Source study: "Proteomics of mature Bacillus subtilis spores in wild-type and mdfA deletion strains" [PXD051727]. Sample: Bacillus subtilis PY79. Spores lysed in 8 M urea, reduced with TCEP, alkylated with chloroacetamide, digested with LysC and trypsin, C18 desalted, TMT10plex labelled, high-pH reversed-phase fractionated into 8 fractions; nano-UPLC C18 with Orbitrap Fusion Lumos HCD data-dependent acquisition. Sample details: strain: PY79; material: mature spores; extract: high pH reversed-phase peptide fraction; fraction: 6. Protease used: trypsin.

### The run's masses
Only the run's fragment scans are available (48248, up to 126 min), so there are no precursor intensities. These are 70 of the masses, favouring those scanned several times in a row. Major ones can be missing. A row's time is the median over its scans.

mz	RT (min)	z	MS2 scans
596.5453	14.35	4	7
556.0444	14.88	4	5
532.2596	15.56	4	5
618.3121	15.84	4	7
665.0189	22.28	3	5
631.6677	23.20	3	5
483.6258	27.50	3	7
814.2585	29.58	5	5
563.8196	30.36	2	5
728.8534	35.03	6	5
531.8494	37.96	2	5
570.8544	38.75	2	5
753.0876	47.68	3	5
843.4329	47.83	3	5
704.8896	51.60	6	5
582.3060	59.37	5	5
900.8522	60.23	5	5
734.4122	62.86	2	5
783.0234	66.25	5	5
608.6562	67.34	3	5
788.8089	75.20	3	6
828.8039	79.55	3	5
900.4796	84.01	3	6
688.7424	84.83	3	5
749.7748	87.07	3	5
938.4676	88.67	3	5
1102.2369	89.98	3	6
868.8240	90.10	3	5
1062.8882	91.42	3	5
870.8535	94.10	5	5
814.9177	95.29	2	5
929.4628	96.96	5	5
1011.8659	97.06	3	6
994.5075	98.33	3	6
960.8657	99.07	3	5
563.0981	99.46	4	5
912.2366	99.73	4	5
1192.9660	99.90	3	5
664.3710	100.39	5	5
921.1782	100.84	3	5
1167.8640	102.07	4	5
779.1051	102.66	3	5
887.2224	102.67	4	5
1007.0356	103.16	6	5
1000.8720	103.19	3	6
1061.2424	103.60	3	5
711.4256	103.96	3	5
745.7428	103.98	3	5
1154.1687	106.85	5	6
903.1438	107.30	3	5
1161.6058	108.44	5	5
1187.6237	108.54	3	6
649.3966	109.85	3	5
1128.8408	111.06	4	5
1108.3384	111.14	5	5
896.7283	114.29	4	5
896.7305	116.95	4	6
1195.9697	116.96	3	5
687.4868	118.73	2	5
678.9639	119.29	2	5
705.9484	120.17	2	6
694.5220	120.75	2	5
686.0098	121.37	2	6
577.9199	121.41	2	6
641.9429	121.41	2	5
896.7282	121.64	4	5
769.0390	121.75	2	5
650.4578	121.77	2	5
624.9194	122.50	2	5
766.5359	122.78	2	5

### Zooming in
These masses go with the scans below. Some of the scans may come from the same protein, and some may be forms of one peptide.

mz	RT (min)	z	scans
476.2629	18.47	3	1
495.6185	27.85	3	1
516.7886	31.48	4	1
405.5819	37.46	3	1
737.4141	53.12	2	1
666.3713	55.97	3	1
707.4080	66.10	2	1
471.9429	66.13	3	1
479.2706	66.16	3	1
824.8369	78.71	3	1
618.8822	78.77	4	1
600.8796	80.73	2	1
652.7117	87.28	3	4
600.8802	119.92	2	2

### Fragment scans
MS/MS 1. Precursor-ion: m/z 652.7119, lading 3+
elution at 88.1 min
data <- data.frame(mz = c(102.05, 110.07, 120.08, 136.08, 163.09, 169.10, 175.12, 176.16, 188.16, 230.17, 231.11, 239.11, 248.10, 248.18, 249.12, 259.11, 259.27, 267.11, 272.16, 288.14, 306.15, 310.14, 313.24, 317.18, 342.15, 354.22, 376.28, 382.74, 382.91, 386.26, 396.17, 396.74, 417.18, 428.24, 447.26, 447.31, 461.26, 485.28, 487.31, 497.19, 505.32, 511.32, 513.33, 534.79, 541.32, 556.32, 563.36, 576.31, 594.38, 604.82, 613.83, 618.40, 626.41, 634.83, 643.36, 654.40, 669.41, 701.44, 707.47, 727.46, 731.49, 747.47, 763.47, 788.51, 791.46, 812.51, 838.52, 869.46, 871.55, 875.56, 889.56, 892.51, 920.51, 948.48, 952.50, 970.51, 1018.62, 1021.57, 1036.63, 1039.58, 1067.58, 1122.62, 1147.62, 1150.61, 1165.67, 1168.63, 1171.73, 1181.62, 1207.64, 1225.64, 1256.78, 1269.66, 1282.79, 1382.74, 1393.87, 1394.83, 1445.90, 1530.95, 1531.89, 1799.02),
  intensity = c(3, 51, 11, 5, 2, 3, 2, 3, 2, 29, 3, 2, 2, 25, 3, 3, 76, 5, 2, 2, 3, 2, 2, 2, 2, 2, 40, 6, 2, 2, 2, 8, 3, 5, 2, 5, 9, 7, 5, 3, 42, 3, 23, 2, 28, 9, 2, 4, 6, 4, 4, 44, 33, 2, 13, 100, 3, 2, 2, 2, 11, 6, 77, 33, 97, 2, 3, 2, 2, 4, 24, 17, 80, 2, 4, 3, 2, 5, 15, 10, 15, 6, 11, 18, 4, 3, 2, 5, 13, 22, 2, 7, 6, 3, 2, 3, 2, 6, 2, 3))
Proposed sequence: no peptide assigned

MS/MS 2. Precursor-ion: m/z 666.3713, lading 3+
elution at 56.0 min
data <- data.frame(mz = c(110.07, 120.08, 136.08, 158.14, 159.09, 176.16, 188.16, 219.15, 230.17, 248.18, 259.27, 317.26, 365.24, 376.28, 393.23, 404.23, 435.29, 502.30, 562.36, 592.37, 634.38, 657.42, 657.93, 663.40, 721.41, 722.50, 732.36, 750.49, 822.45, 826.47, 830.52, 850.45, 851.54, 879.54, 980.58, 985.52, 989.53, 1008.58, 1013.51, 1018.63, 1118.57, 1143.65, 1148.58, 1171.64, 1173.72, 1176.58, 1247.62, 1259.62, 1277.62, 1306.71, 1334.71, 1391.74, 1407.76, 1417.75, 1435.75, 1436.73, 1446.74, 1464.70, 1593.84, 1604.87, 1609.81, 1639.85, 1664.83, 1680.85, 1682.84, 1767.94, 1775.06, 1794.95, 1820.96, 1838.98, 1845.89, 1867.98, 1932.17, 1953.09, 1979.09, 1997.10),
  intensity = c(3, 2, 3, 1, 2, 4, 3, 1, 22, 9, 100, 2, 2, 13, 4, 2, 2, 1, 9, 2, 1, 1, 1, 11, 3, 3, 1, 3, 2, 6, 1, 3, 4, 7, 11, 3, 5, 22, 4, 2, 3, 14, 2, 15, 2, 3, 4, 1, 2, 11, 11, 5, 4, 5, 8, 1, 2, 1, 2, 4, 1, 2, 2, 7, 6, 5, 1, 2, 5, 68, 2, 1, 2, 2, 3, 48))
Proposed sequence: (+229.16)-YK(+229.16)EEYYTWK(+229.16)
Confidence: very high
Not ruled out: -
Protein: Uncharacterized protein YnzH (ynzH, O31802)
Annotation: 1997.10 [p+] | 1008.58 [b4+] | 230.17 [intact tag] | 1171.64 [b5+] | 1143.65 [a5+] | 376.28 [y1+] | 980.58 [a4+] | 1306.71 [a6+] | 1334.71 [b6+] | 663.40 [y3+] | 562.36 [y2+] | 1435.75 [b7+] | 879.54 [b3+] | 826.47 [y4+] | 1417.75 [b7-H2O+] | 989.53 [y5+] | 1604.87 [y8+] | 851.54 [a3+] | 1407.76 [a7+] | 393.23 [b1+] | 1247.62 [y7+] | 1118.57 [y6+] | 136.08 [Y immonium] | 750.49 [b2+] | 722.50 [a2+] | 159.09 [W immonium] | 365.24 [a1+]

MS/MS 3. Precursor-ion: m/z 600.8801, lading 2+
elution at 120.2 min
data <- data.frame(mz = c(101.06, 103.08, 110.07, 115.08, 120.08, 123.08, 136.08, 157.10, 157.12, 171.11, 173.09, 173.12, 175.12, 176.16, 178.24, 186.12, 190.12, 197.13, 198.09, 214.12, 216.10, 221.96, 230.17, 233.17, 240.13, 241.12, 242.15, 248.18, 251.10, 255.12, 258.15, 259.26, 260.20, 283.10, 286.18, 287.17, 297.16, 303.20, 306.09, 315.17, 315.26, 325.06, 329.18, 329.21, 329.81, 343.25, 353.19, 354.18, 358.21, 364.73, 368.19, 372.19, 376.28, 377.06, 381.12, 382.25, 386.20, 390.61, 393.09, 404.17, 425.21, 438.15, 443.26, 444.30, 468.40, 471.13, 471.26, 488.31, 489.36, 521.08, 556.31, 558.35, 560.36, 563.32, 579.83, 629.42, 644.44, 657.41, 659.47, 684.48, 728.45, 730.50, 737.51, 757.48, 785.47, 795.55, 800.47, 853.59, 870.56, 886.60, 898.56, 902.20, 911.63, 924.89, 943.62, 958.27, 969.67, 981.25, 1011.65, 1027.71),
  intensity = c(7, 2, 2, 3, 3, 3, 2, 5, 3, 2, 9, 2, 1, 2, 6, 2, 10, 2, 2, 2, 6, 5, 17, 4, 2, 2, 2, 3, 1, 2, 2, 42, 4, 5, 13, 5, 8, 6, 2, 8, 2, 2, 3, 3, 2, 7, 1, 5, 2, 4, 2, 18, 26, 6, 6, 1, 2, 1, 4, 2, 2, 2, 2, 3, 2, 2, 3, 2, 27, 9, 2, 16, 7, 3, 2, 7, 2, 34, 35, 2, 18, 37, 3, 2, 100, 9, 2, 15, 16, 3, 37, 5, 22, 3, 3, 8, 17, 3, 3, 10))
Proposed sequence: unknown

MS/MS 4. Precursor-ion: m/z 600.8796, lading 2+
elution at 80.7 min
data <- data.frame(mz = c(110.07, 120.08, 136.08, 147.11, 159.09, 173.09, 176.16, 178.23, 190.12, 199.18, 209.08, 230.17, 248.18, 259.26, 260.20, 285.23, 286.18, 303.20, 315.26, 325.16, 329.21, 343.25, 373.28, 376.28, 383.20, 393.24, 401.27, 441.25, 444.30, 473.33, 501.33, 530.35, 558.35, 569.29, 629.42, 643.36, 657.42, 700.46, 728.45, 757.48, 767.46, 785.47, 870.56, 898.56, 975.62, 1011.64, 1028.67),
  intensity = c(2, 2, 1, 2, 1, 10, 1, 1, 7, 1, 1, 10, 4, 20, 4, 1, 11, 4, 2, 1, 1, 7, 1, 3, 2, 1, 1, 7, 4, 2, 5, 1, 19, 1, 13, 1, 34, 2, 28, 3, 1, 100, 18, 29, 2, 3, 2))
Proposed sequence: unidentified

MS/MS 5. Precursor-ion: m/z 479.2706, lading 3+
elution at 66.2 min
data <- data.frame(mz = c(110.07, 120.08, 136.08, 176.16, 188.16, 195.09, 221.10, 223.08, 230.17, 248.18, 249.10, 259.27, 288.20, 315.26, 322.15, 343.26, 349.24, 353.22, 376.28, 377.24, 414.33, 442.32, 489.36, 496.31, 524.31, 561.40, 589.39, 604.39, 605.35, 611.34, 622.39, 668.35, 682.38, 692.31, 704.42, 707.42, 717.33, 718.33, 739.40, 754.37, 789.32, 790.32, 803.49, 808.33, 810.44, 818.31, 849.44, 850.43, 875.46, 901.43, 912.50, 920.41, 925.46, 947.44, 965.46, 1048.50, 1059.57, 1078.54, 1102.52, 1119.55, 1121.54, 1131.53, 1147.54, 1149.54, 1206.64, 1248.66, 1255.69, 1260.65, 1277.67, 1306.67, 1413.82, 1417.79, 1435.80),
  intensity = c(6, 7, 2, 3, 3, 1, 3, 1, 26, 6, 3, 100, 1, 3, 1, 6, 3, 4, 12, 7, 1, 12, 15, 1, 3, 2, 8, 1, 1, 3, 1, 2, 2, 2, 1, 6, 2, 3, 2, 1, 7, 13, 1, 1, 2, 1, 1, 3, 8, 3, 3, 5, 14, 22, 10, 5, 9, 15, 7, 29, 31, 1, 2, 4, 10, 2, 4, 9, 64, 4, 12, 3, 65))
Proposed sequence: (+229.16)-FFSAGADIK(+229.16) + a sodium ion in place of a proton (+21.982 Da) (site open)
Confidence: low
Not ruled out: -
Protein: Probable enoyl-CoA hydratase (fadB, P94549), if the peptide is right
Annotation: 1435.80 [p+] | 230.17 [intact tag] | 947.44 [b7+] | 489.36 [y2+] | 376.28 [y1+] | 1059.57 [y8+] | 120.08 [F immonium] | 377.24 [b1+] | 349.24 [a1+] | 912.50 [y7+] | 524.31 [b2+] | 611.34 [b3+] | 739.40 [b5+] | 810.44 [b6+] | 682.38 [b4+] | 496.31 [a2+]

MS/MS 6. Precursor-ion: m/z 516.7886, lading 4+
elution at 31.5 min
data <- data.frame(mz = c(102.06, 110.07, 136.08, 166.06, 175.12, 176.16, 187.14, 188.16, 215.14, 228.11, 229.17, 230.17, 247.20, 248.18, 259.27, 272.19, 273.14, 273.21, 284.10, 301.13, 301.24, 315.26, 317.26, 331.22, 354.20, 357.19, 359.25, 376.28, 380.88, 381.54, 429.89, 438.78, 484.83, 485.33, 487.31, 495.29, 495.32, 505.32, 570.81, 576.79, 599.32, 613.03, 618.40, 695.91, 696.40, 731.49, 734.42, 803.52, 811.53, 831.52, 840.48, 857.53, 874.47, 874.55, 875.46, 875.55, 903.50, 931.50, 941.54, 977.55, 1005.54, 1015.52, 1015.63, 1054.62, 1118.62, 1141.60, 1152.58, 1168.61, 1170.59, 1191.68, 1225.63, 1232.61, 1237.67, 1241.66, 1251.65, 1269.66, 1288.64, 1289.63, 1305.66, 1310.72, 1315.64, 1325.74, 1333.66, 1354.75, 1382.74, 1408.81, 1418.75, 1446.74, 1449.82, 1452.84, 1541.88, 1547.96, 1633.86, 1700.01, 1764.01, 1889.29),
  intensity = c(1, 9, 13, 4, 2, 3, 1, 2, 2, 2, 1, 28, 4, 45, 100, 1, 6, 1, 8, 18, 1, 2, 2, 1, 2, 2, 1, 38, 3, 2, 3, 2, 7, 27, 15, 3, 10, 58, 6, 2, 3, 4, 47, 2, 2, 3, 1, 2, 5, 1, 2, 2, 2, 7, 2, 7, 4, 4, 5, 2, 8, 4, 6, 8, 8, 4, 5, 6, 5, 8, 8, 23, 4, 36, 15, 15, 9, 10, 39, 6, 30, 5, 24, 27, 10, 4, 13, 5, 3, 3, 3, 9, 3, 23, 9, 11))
Proposed sequence: (+229.16)-YHTSGRPGM(+15.99)TLLEK(+229.16)
Confidence: high
Not ruled out: -
Protein: Bis(5'-nucleosyl)-tetraphosphatase, symmetrical (yqeK, P54456)
Annotation: 505.32 [y2+] | 618.40 [y3+] | 1305.66 [a10+] | 376.28 [y1+] | 1315.64 [b10-H2O+] | 230.17 [intact tag] | 1333.66 [b10+] | 1232.61 [b9+] | 487.31 [y2-H2O+] | 1269.66 [b10-CH4SO+] | 1418.75 [a11+] | 136.08 [Y immonium] | 1382.74 [b11-CH4SO+] | 110.07 [H immonium] | 1168.61 [b9-CH4SO+] | 1446.74 [b11+] | 931.50 [b6+] | 903.50 [a6+] | 731.49 [y4+] | 102.06 [E immonium] | 359.25 [y1-NH3+]

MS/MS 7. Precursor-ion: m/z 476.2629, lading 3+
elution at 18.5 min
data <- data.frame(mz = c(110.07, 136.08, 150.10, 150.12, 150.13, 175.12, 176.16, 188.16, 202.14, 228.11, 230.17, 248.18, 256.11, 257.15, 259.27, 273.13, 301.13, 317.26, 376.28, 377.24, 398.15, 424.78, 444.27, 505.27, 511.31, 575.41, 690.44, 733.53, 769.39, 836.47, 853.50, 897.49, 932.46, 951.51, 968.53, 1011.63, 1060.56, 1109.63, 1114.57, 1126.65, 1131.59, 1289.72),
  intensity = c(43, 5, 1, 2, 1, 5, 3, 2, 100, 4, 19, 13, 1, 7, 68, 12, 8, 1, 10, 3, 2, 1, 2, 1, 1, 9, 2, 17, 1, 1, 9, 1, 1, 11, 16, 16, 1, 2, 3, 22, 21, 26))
Proposed sequence: HYDYDK(+229.16)K(+229.16)
Confidence: very high
Not ruled out: -
Protein: Uncharacterized protein YnzH (ynzH, O31802)
Annotation: 110.07 [H immonium] | 1289.72 [y6+] | 1126.65 [y5+] | 230.17 [intact tag] | 733.53 [y2+] | 1011.63 [y4+] | 273.13 [a2+] | 376.28 [y1+] | 301.13 [b2+] | 136.08 [Y immonium] | 1109.63 [y5-NH3+] | 398.15 [b3-H2O+] | 424.78 [y3++]

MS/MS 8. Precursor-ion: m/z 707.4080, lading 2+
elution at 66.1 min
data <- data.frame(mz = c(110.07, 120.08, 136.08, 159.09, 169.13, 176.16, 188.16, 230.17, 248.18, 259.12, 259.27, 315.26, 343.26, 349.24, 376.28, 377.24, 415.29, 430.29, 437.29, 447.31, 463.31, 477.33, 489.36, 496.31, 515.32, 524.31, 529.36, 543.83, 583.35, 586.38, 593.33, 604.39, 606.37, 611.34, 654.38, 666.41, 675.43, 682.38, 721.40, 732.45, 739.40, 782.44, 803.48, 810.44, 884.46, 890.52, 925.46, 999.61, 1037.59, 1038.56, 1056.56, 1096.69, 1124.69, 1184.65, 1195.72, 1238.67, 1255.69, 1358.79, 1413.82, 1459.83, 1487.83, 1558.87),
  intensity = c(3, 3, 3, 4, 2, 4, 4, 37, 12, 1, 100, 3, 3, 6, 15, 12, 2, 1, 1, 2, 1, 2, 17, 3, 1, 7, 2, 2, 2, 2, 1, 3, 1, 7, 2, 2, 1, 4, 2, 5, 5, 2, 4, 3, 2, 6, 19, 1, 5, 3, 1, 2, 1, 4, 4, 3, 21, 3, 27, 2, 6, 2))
Proposed sequence: (+229.16)-FFSAGADIK(+229.16)
Confidence: very high
Not ruled out: -
Protein: Probable enoyl-CoA hydratase (fadB, P94549)
Annotation: 230.17 [intact tag] | 1413.82 [p+] | 925.46 [b7+] | 489.36 [y2+] | 376.28 [y1+] | 377.24 [b1+] | 611.34 [b3+] | 524.31 [b2+] | 349.24 [a1+] | 890.52 [y7+] | 1037.59 [y8+] | 732.45 [y5+] | 739.40 [b5+] | 682.38 [b4+] | 803.48 [y6+] | 496.31 [a2+] | 604.39 [y3+] | 810.44 [b6+] | 1038.56 [b8+] | 120.08 [F immonium] | 583.35 [a3+] | 586.38 [y3-H2O+] | 654.38 [a4+] | 782.44 [a6+] | 721.40 [b5-H2O+] | 675.43 [y4+] | 593.33 [b3-H2O+]

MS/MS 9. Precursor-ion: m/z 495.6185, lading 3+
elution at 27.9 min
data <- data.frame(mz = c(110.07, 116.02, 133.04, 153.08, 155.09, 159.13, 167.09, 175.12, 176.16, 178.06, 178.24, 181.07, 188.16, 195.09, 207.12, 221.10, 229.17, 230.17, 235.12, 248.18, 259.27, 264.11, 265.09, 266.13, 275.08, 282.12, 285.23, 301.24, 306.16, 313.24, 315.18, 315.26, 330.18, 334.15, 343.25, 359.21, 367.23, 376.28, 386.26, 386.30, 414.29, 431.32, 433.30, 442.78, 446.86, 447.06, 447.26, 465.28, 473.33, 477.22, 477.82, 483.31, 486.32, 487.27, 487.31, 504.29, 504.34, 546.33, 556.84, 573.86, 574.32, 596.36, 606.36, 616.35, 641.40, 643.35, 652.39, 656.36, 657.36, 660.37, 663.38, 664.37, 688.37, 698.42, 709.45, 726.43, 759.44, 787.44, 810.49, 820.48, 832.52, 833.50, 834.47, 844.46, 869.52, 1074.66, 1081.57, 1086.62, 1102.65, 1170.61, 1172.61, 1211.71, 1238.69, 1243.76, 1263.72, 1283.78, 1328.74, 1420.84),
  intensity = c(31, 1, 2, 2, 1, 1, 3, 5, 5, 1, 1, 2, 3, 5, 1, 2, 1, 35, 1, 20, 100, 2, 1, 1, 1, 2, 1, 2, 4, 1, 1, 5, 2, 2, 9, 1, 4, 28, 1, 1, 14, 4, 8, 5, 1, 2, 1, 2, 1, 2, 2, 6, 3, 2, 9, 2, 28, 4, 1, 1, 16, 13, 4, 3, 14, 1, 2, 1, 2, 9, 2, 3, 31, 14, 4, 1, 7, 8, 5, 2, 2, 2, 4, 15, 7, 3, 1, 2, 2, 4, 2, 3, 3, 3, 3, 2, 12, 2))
Proposed sequence: (+229.16)-LAC(+57.02)NVGHQK(+229.16)
Confidence: very high
Not ruled out: -
Protein: Uncharacterized glycosyltransferase YkoT (ykoT, O34755)
Annotation: 230.17 [intact tag] | 110.07 [H immonium] | 688.37 [b4+] | 504.34 [y2+] | 376.28 [y1+] | 574.32 [b3+] | 844.46 [b6+] | 698.42 [y4+] | 641.40 [y3+] | 414.29 [b2+] | 343.25 [b1+] | 660.37 [a4+] | 487.31 [y2-NH3+] | 787.44 [b5+] | 759.44 [a5+] | 315.26 [a1+] | 546.33 [a3+] | 486.32 [y2-H2O+] | 133.04 [C(cam) immonium] | 386.30 [a2+]

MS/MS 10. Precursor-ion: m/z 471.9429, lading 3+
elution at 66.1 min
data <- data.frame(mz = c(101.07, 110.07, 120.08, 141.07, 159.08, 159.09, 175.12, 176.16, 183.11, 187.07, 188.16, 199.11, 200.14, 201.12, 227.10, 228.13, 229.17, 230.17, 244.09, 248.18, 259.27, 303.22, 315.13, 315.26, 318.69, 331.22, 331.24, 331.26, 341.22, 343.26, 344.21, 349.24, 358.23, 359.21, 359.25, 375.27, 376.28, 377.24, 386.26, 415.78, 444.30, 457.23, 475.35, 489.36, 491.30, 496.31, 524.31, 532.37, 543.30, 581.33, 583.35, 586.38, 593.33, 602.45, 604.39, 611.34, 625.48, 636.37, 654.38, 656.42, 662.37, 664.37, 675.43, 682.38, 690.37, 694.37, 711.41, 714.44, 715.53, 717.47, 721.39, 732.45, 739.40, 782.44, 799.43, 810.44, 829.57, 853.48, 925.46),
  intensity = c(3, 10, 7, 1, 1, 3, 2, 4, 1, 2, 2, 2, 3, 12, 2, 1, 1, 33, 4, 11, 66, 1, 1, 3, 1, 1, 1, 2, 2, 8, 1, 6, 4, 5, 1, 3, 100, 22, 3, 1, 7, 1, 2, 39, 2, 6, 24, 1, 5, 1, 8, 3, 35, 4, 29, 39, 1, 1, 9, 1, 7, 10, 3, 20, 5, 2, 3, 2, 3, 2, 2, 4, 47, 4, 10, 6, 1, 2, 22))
The same neutral mass as scan 8, at another charge and at about the same time. Shared peaks include scan 8's b5+, b6+, b7+, y1+, y2+, y3+, y4+ and y5+.
Proposed sequence: (+229.16)-FFSAGADIK(+229.16)
Confidence: very high
Not ruled out: -
Protein: Probable enoyl-CoA hydratase (fadB, P94549)
Annotation: 376.28 [y1+] | 739.40 [b5+] | 489.36 [y2+] | 611.34 [b3+] | 593.33 [b3-H2O+] | 230.17 [intact tag] | 604.39 [y3+] | 524.31 [b2+] | 925.46 [b7+] | 377.24 [b1+] | 682.38 [b4+] | 664.37 [b4-H2O+] | 654.38 [a4+] | 583.35 [a3+] | 120.08 [F immonium] | 349.24 [a1+] | 810.44 [b6+] | 496.31 [a2+] | 732.45 [y5+] | 244.09 [int GAD] | 782.44 [a6+] | 586.38 [y3-H2O+] | 711.41 [a5+] | 675.43 [y4+] | 187.07 [int AD] | 714.44 [y5-H2O+] | 721.39 [b5-H2O+] | 359.25 [y1-NH3+] | 141.07 [int SA-H2O] | 159.08 [int SA] | 315.13 [int AGAD]

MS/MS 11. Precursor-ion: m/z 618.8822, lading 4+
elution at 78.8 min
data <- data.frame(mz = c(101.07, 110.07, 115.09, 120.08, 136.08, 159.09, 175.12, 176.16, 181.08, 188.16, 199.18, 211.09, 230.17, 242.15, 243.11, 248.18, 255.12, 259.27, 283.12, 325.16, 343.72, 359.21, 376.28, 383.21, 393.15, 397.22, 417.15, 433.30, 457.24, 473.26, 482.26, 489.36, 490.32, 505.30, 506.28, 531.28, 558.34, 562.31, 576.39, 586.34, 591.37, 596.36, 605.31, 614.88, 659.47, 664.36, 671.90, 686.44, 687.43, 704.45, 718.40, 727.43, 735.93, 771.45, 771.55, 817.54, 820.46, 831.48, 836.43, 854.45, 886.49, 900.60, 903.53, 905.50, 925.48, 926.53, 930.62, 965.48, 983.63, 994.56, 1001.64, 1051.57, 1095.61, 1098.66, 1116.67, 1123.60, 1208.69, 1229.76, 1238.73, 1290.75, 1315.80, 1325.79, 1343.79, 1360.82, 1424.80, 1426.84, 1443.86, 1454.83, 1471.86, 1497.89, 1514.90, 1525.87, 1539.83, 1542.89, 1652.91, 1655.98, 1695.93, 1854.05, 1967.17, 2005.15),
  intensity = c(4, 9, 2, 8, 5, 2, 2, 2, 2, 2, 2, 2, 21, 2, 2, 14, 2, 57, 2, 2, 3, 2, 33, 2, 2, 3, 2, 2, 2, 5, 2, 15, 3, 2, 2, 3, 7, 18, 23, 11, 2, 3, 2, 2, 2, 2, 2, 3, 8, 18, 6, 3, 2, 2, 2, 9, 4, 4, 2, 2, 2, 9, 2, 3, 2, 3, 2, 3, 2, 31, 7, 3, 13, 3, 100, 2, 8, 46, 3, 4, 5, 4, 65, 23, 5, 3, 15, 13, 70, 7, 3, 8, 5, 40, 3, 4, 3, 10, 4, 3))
Proposed sequence: (+229.16)-K(+229.16)LAETDLNQALIQSIK(+229.16)
Confidence: very high
Not ruled out: -
Protein: Bis(5'-nucleosyl)-tetraphosphatase, symmetrical (yqeK, P54456)
Annotation: 1116.67 [b6+] | 1471.86 [b9+] | 1343.79 [b8+] | 1229.76 [b7+] | 1542.89 [b10+] | 376.28 [y1+] | 576.39 [y3+] | 230.17 [intact tag] | 704.45 [y4+] | 489.36 [y2+] | 1443.86 [a9+] | 1454.83 [b9-NH3+] | 817.54 [y5+] | 900.60 [b4+] | 1525.87 [b10-NH3+] | 687.43 [y4-NH3+] | 1001.64 [b5+] | 1315.80 [a8+] | 1655.98 [b11+] | 1325.79 [b8-H2O+] | 101.07 [Q immonium] | 1514.90 [a10+] | 1098.66 [b6-H2O+] | 686.44 [y4-H2O+] | 343.72 [y4-H2O++] | 727.43 [b9-H2O++] | 771.55 [b3+] | 930.62 [y6+] | 243.11 [int NQ] | 983.63 [b5-H2O+] | 242.15 [int IQ]
Another precursor seems to contribute: (+229.16)-YPDIIVFC(+57.02)QNK(+229.16) (3+), giving 490.32 [y2+] | 605.31 [b3+] | 718.40 [b4+] | 831.48 [b5+] | 925.48 [y5+]

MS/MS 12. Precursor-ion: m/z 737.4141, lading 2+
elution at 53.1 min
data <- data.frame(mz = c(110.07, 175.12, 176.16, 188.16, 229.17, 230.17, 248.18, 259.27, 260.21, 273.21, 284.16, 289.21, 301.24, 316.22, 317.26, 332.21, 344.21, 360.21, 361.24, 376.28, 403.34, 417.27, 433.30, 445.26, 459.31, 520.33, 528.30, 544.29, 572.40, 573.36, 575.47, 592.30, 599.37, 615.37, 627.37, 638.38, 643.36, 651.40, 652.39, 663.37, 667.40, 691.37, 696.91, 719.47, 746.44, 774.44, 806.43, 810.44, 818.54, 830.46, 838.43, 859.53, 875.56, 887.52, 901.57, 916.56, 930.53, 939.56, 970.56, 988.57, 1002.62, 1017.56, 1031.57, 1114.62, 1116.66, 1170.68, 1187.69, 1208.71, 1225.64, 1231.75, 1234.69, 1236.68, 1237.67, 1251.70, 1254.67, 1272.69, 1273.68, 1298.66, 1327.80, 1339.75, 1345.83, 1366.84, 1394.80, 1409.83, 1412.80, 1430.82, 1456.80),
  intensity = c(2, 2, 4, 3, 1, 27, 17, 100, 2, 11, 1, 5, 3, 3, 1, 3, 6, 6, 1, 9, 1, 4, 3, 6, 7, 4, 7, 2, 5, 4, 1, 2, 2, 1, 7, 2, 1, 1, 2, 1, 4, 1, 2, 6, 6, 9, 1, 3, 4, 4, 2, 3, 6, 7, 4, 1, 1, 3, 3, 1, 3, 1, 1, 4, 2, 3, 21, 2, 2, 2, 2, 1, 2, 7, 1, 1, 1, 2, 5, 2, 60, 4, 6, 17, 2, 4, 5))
Proposed sequence: (+229.16)-NTM(+15.99)VFLM(+15.99)K(+229.16)
Confidence: high
Not ruled out: -
Protein: Bis(5'-nucleosyl)-tetraphosphatase, symmetrical (yqeK, P54456)
Annotation: 230.17 [intact tag] | 376.28 [y1+] | 774.44 [b5-CH4SO+] | 887.52 [b6-CH4SO+] | 459.31 [y2-CH4SO+] | 627.37 [b4-CH4SO+] | 528.30 [b3-CH4SO+] | 344.21 [b1+] | 719.47 [y4-CH4SO+] | 445.26 [b2+] | 572.40 [y3-CH4SO+] | 417.27 [a2+] | 818.54 [y5-CH4SO+] | 316.22 [a1+] | 810.44 [a5+] | 592.30 [b3+] | 838.43 [b5+] | 663.37 [a4+] | 691.37 [b4+]

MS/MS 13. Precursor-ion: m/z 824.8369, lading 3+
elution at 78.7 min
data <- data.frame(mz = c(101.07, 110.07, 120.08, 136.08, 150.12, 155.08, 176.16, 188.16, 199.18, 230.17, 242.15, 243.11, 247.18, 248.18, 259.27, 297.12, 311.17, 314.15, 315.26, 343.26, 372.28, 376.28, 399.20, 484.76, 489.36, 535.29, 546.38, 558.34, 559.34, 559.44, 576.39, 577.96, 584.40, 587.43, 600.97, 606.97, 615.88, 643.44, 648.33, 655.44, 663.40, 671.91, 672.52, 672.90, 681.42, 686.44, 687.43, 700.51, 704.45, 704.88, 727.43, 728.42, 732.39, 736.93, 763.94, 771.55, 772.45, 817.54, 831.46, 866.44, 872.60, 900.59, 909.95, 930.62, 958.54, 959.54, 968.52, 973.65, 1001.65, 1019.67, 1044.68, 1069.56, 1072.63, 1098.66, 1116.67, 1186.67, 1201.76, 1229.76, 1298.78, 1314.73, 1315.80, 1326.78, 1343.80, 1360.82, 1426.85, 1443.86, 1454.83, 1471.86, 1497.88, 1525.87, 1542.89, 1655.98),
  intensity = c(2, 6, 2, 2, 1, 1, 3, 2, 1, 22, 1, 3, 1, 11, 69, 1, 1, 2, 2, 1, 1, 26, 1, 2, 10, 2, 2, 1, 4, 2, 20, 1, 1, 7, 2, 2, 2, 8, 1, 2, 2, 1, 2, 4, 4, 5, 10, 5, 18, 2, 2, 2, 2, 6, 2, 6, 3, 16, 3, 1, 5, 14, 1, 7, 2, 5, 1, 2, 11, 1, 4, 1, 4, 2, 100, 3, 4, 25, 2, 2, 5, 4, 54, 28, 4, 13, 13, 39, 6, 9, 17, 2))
Same neutral mass as scan 11, at another charge and at about the same time. Shared peaks include scan 11's b10+, b11+, y1+, y2+, y3+, y4+, y5+ and y6+.
Proposed sequence: (+229.16)-K(+229.16)LAETDLNQALIQSIK(+229.16)
Confidence: very high
Not ruled out: -
Protein: Bis(5'-nucleosyl)-tetraphosphatase, symmetrical (yqeK, P54456)
Annotation: 1116.67 [b6+] | 1343.80 [b8+] | 1471.86 [b9+] | 376.28 [y1+] | 1229.76 [b7+] | 230.17 [intact tag] | 576.39 [y3+] | 704.45 [y4+] | 1542.89 [b10+] | 817.54 [y5+] | 900.59 [b4+] | 1454.83 [b9-NH3+] | 1443.86 [a9+] | 489.36 [y2+] | 687.43 [y4-NH3+] | 1525.87 [b10-NH3+] | 587.43 [b1+] | 930.62 [y6+] | 771.55 [b3+] | 700.51 [b2+] | 1315.80 [a8+] | 872.60 [a4+] | 686.44 [y4-H2O+] | 1201.76 [a7+] | 243.11 [int NQ] | 1098.66 [b6-H2O+] | 101.07 [Q immonium] | 1655.98 [b11+] | 559.44 [a1+] | 672.52 [a2+] | 663.40 [b8-H2O++] | 314.15 [int NQA] | 727.43 [b9-H2O++] | 242.15 [int IQ]
Another precursor seems to contribute: (+229.16)-SPFGGGVHTPELHADSLEGLVAQQPGIK(+229.16) (4+), giving 546.38 [y3+] | 643.44 [y4+] | 732.39 [b6+] | 831.46 [b7+] | 968.52 [b8+] | 1069.56 [b9+]

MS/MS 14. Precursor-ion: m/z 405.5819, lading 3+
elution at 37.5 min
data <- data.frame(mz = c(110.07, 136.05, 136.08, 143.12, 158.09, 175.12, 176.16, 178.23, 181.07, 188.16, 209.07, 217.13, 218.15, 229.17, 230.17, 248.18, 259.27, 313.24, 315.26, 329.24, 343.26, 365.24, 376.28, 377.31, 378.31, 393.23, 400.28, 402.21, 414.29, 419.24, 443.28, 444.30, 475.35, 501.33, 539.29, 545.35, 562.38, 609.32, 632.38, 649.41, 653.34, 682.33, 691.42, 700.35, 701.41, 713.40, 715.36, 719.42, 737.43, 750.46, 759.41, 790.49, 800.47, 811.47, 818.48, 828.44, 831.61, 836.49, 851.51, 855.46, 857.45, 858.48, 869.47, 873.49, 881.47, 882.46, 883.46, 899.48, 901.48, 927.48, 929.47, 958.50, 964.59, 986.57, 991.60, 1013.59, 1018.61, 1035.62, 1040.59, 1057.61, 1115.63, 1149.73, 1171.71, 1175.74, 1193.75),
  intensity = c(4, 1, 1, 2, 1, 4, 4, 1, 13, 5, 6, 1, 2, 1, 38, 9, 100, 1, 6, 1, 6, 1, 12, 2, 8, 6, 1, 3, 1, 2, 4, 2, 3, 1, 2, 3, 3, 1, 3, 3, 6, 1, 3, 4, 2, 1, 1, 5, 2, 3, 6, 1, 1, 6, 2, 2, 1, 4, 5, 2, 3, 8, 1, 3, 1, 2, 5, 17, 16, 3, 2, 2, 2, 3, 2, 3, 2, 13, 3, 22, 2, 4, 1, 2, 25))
Proposed sequence: none found

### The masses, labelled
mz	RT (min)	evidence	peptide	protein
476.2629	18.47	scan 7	HYDYDK(+229.16)K(+229.16)	ynzH
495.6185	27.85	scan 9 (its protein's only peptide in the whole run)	(+229.16)-LAC(+57.02)NVGHQK(+229.16)	ykoT (rests on one peptide)
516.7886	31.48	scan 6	(+229.16)-YHTSGRPGM(+15.99)TLLEK(+229.16)	yqeK
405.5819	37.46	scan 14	no label	-
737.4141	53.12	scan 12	(+229.16)-NTM(+15.99)VFLM(+15.99)K(+229.16)	yqeK
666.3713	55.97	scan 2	(+229.16)-YK(+229.16)EEYYTWK(+229.16)	ynzH
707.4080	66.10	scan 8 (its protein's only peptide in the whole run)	(+229.16)-FFSAGADIK(+229.16)	fadB (rests on one peptide)
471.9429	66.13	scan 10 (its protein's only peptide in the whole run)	(+229.16)-FFSAGADIK(+229.16)	fadB (rests on one peptide)
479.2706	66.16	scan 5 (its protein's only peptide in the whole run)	(+229.16)-FFSAGADIK(+229.16) and a sodium ion in place of a proton (+21.982 Da), position not fixed by the fragments (only a guess)	fadB, if the peptide is right (rests on one peptide)
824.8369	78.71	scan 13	(+229.16)-K(+229.16)LAETDLNQALIQSIK(+229.16)	yqeK
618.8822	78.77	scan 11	(+229.16)-K(+229.16)LAETDLNQALIQSIK(+229.16)	yqeK
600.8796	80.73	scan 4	no label	-
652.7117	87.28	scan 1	no label	-
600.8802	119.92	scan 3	no label	-

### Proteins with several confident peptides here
- Scans 2 and 7: 2 peptides of Uncharacterized protein YnzH (ynzH, O31802). These scans cover residues 7-15 and 42-48 of its 86 residues.
- Scans 6, 11, 12 and 13: 3 peptides of Bis(5'-nucleosyl)-tetraphosphatase, symmetrical (yqeK, P54456). These scans cover residues 108-121 and 143-166 of its 186 residues.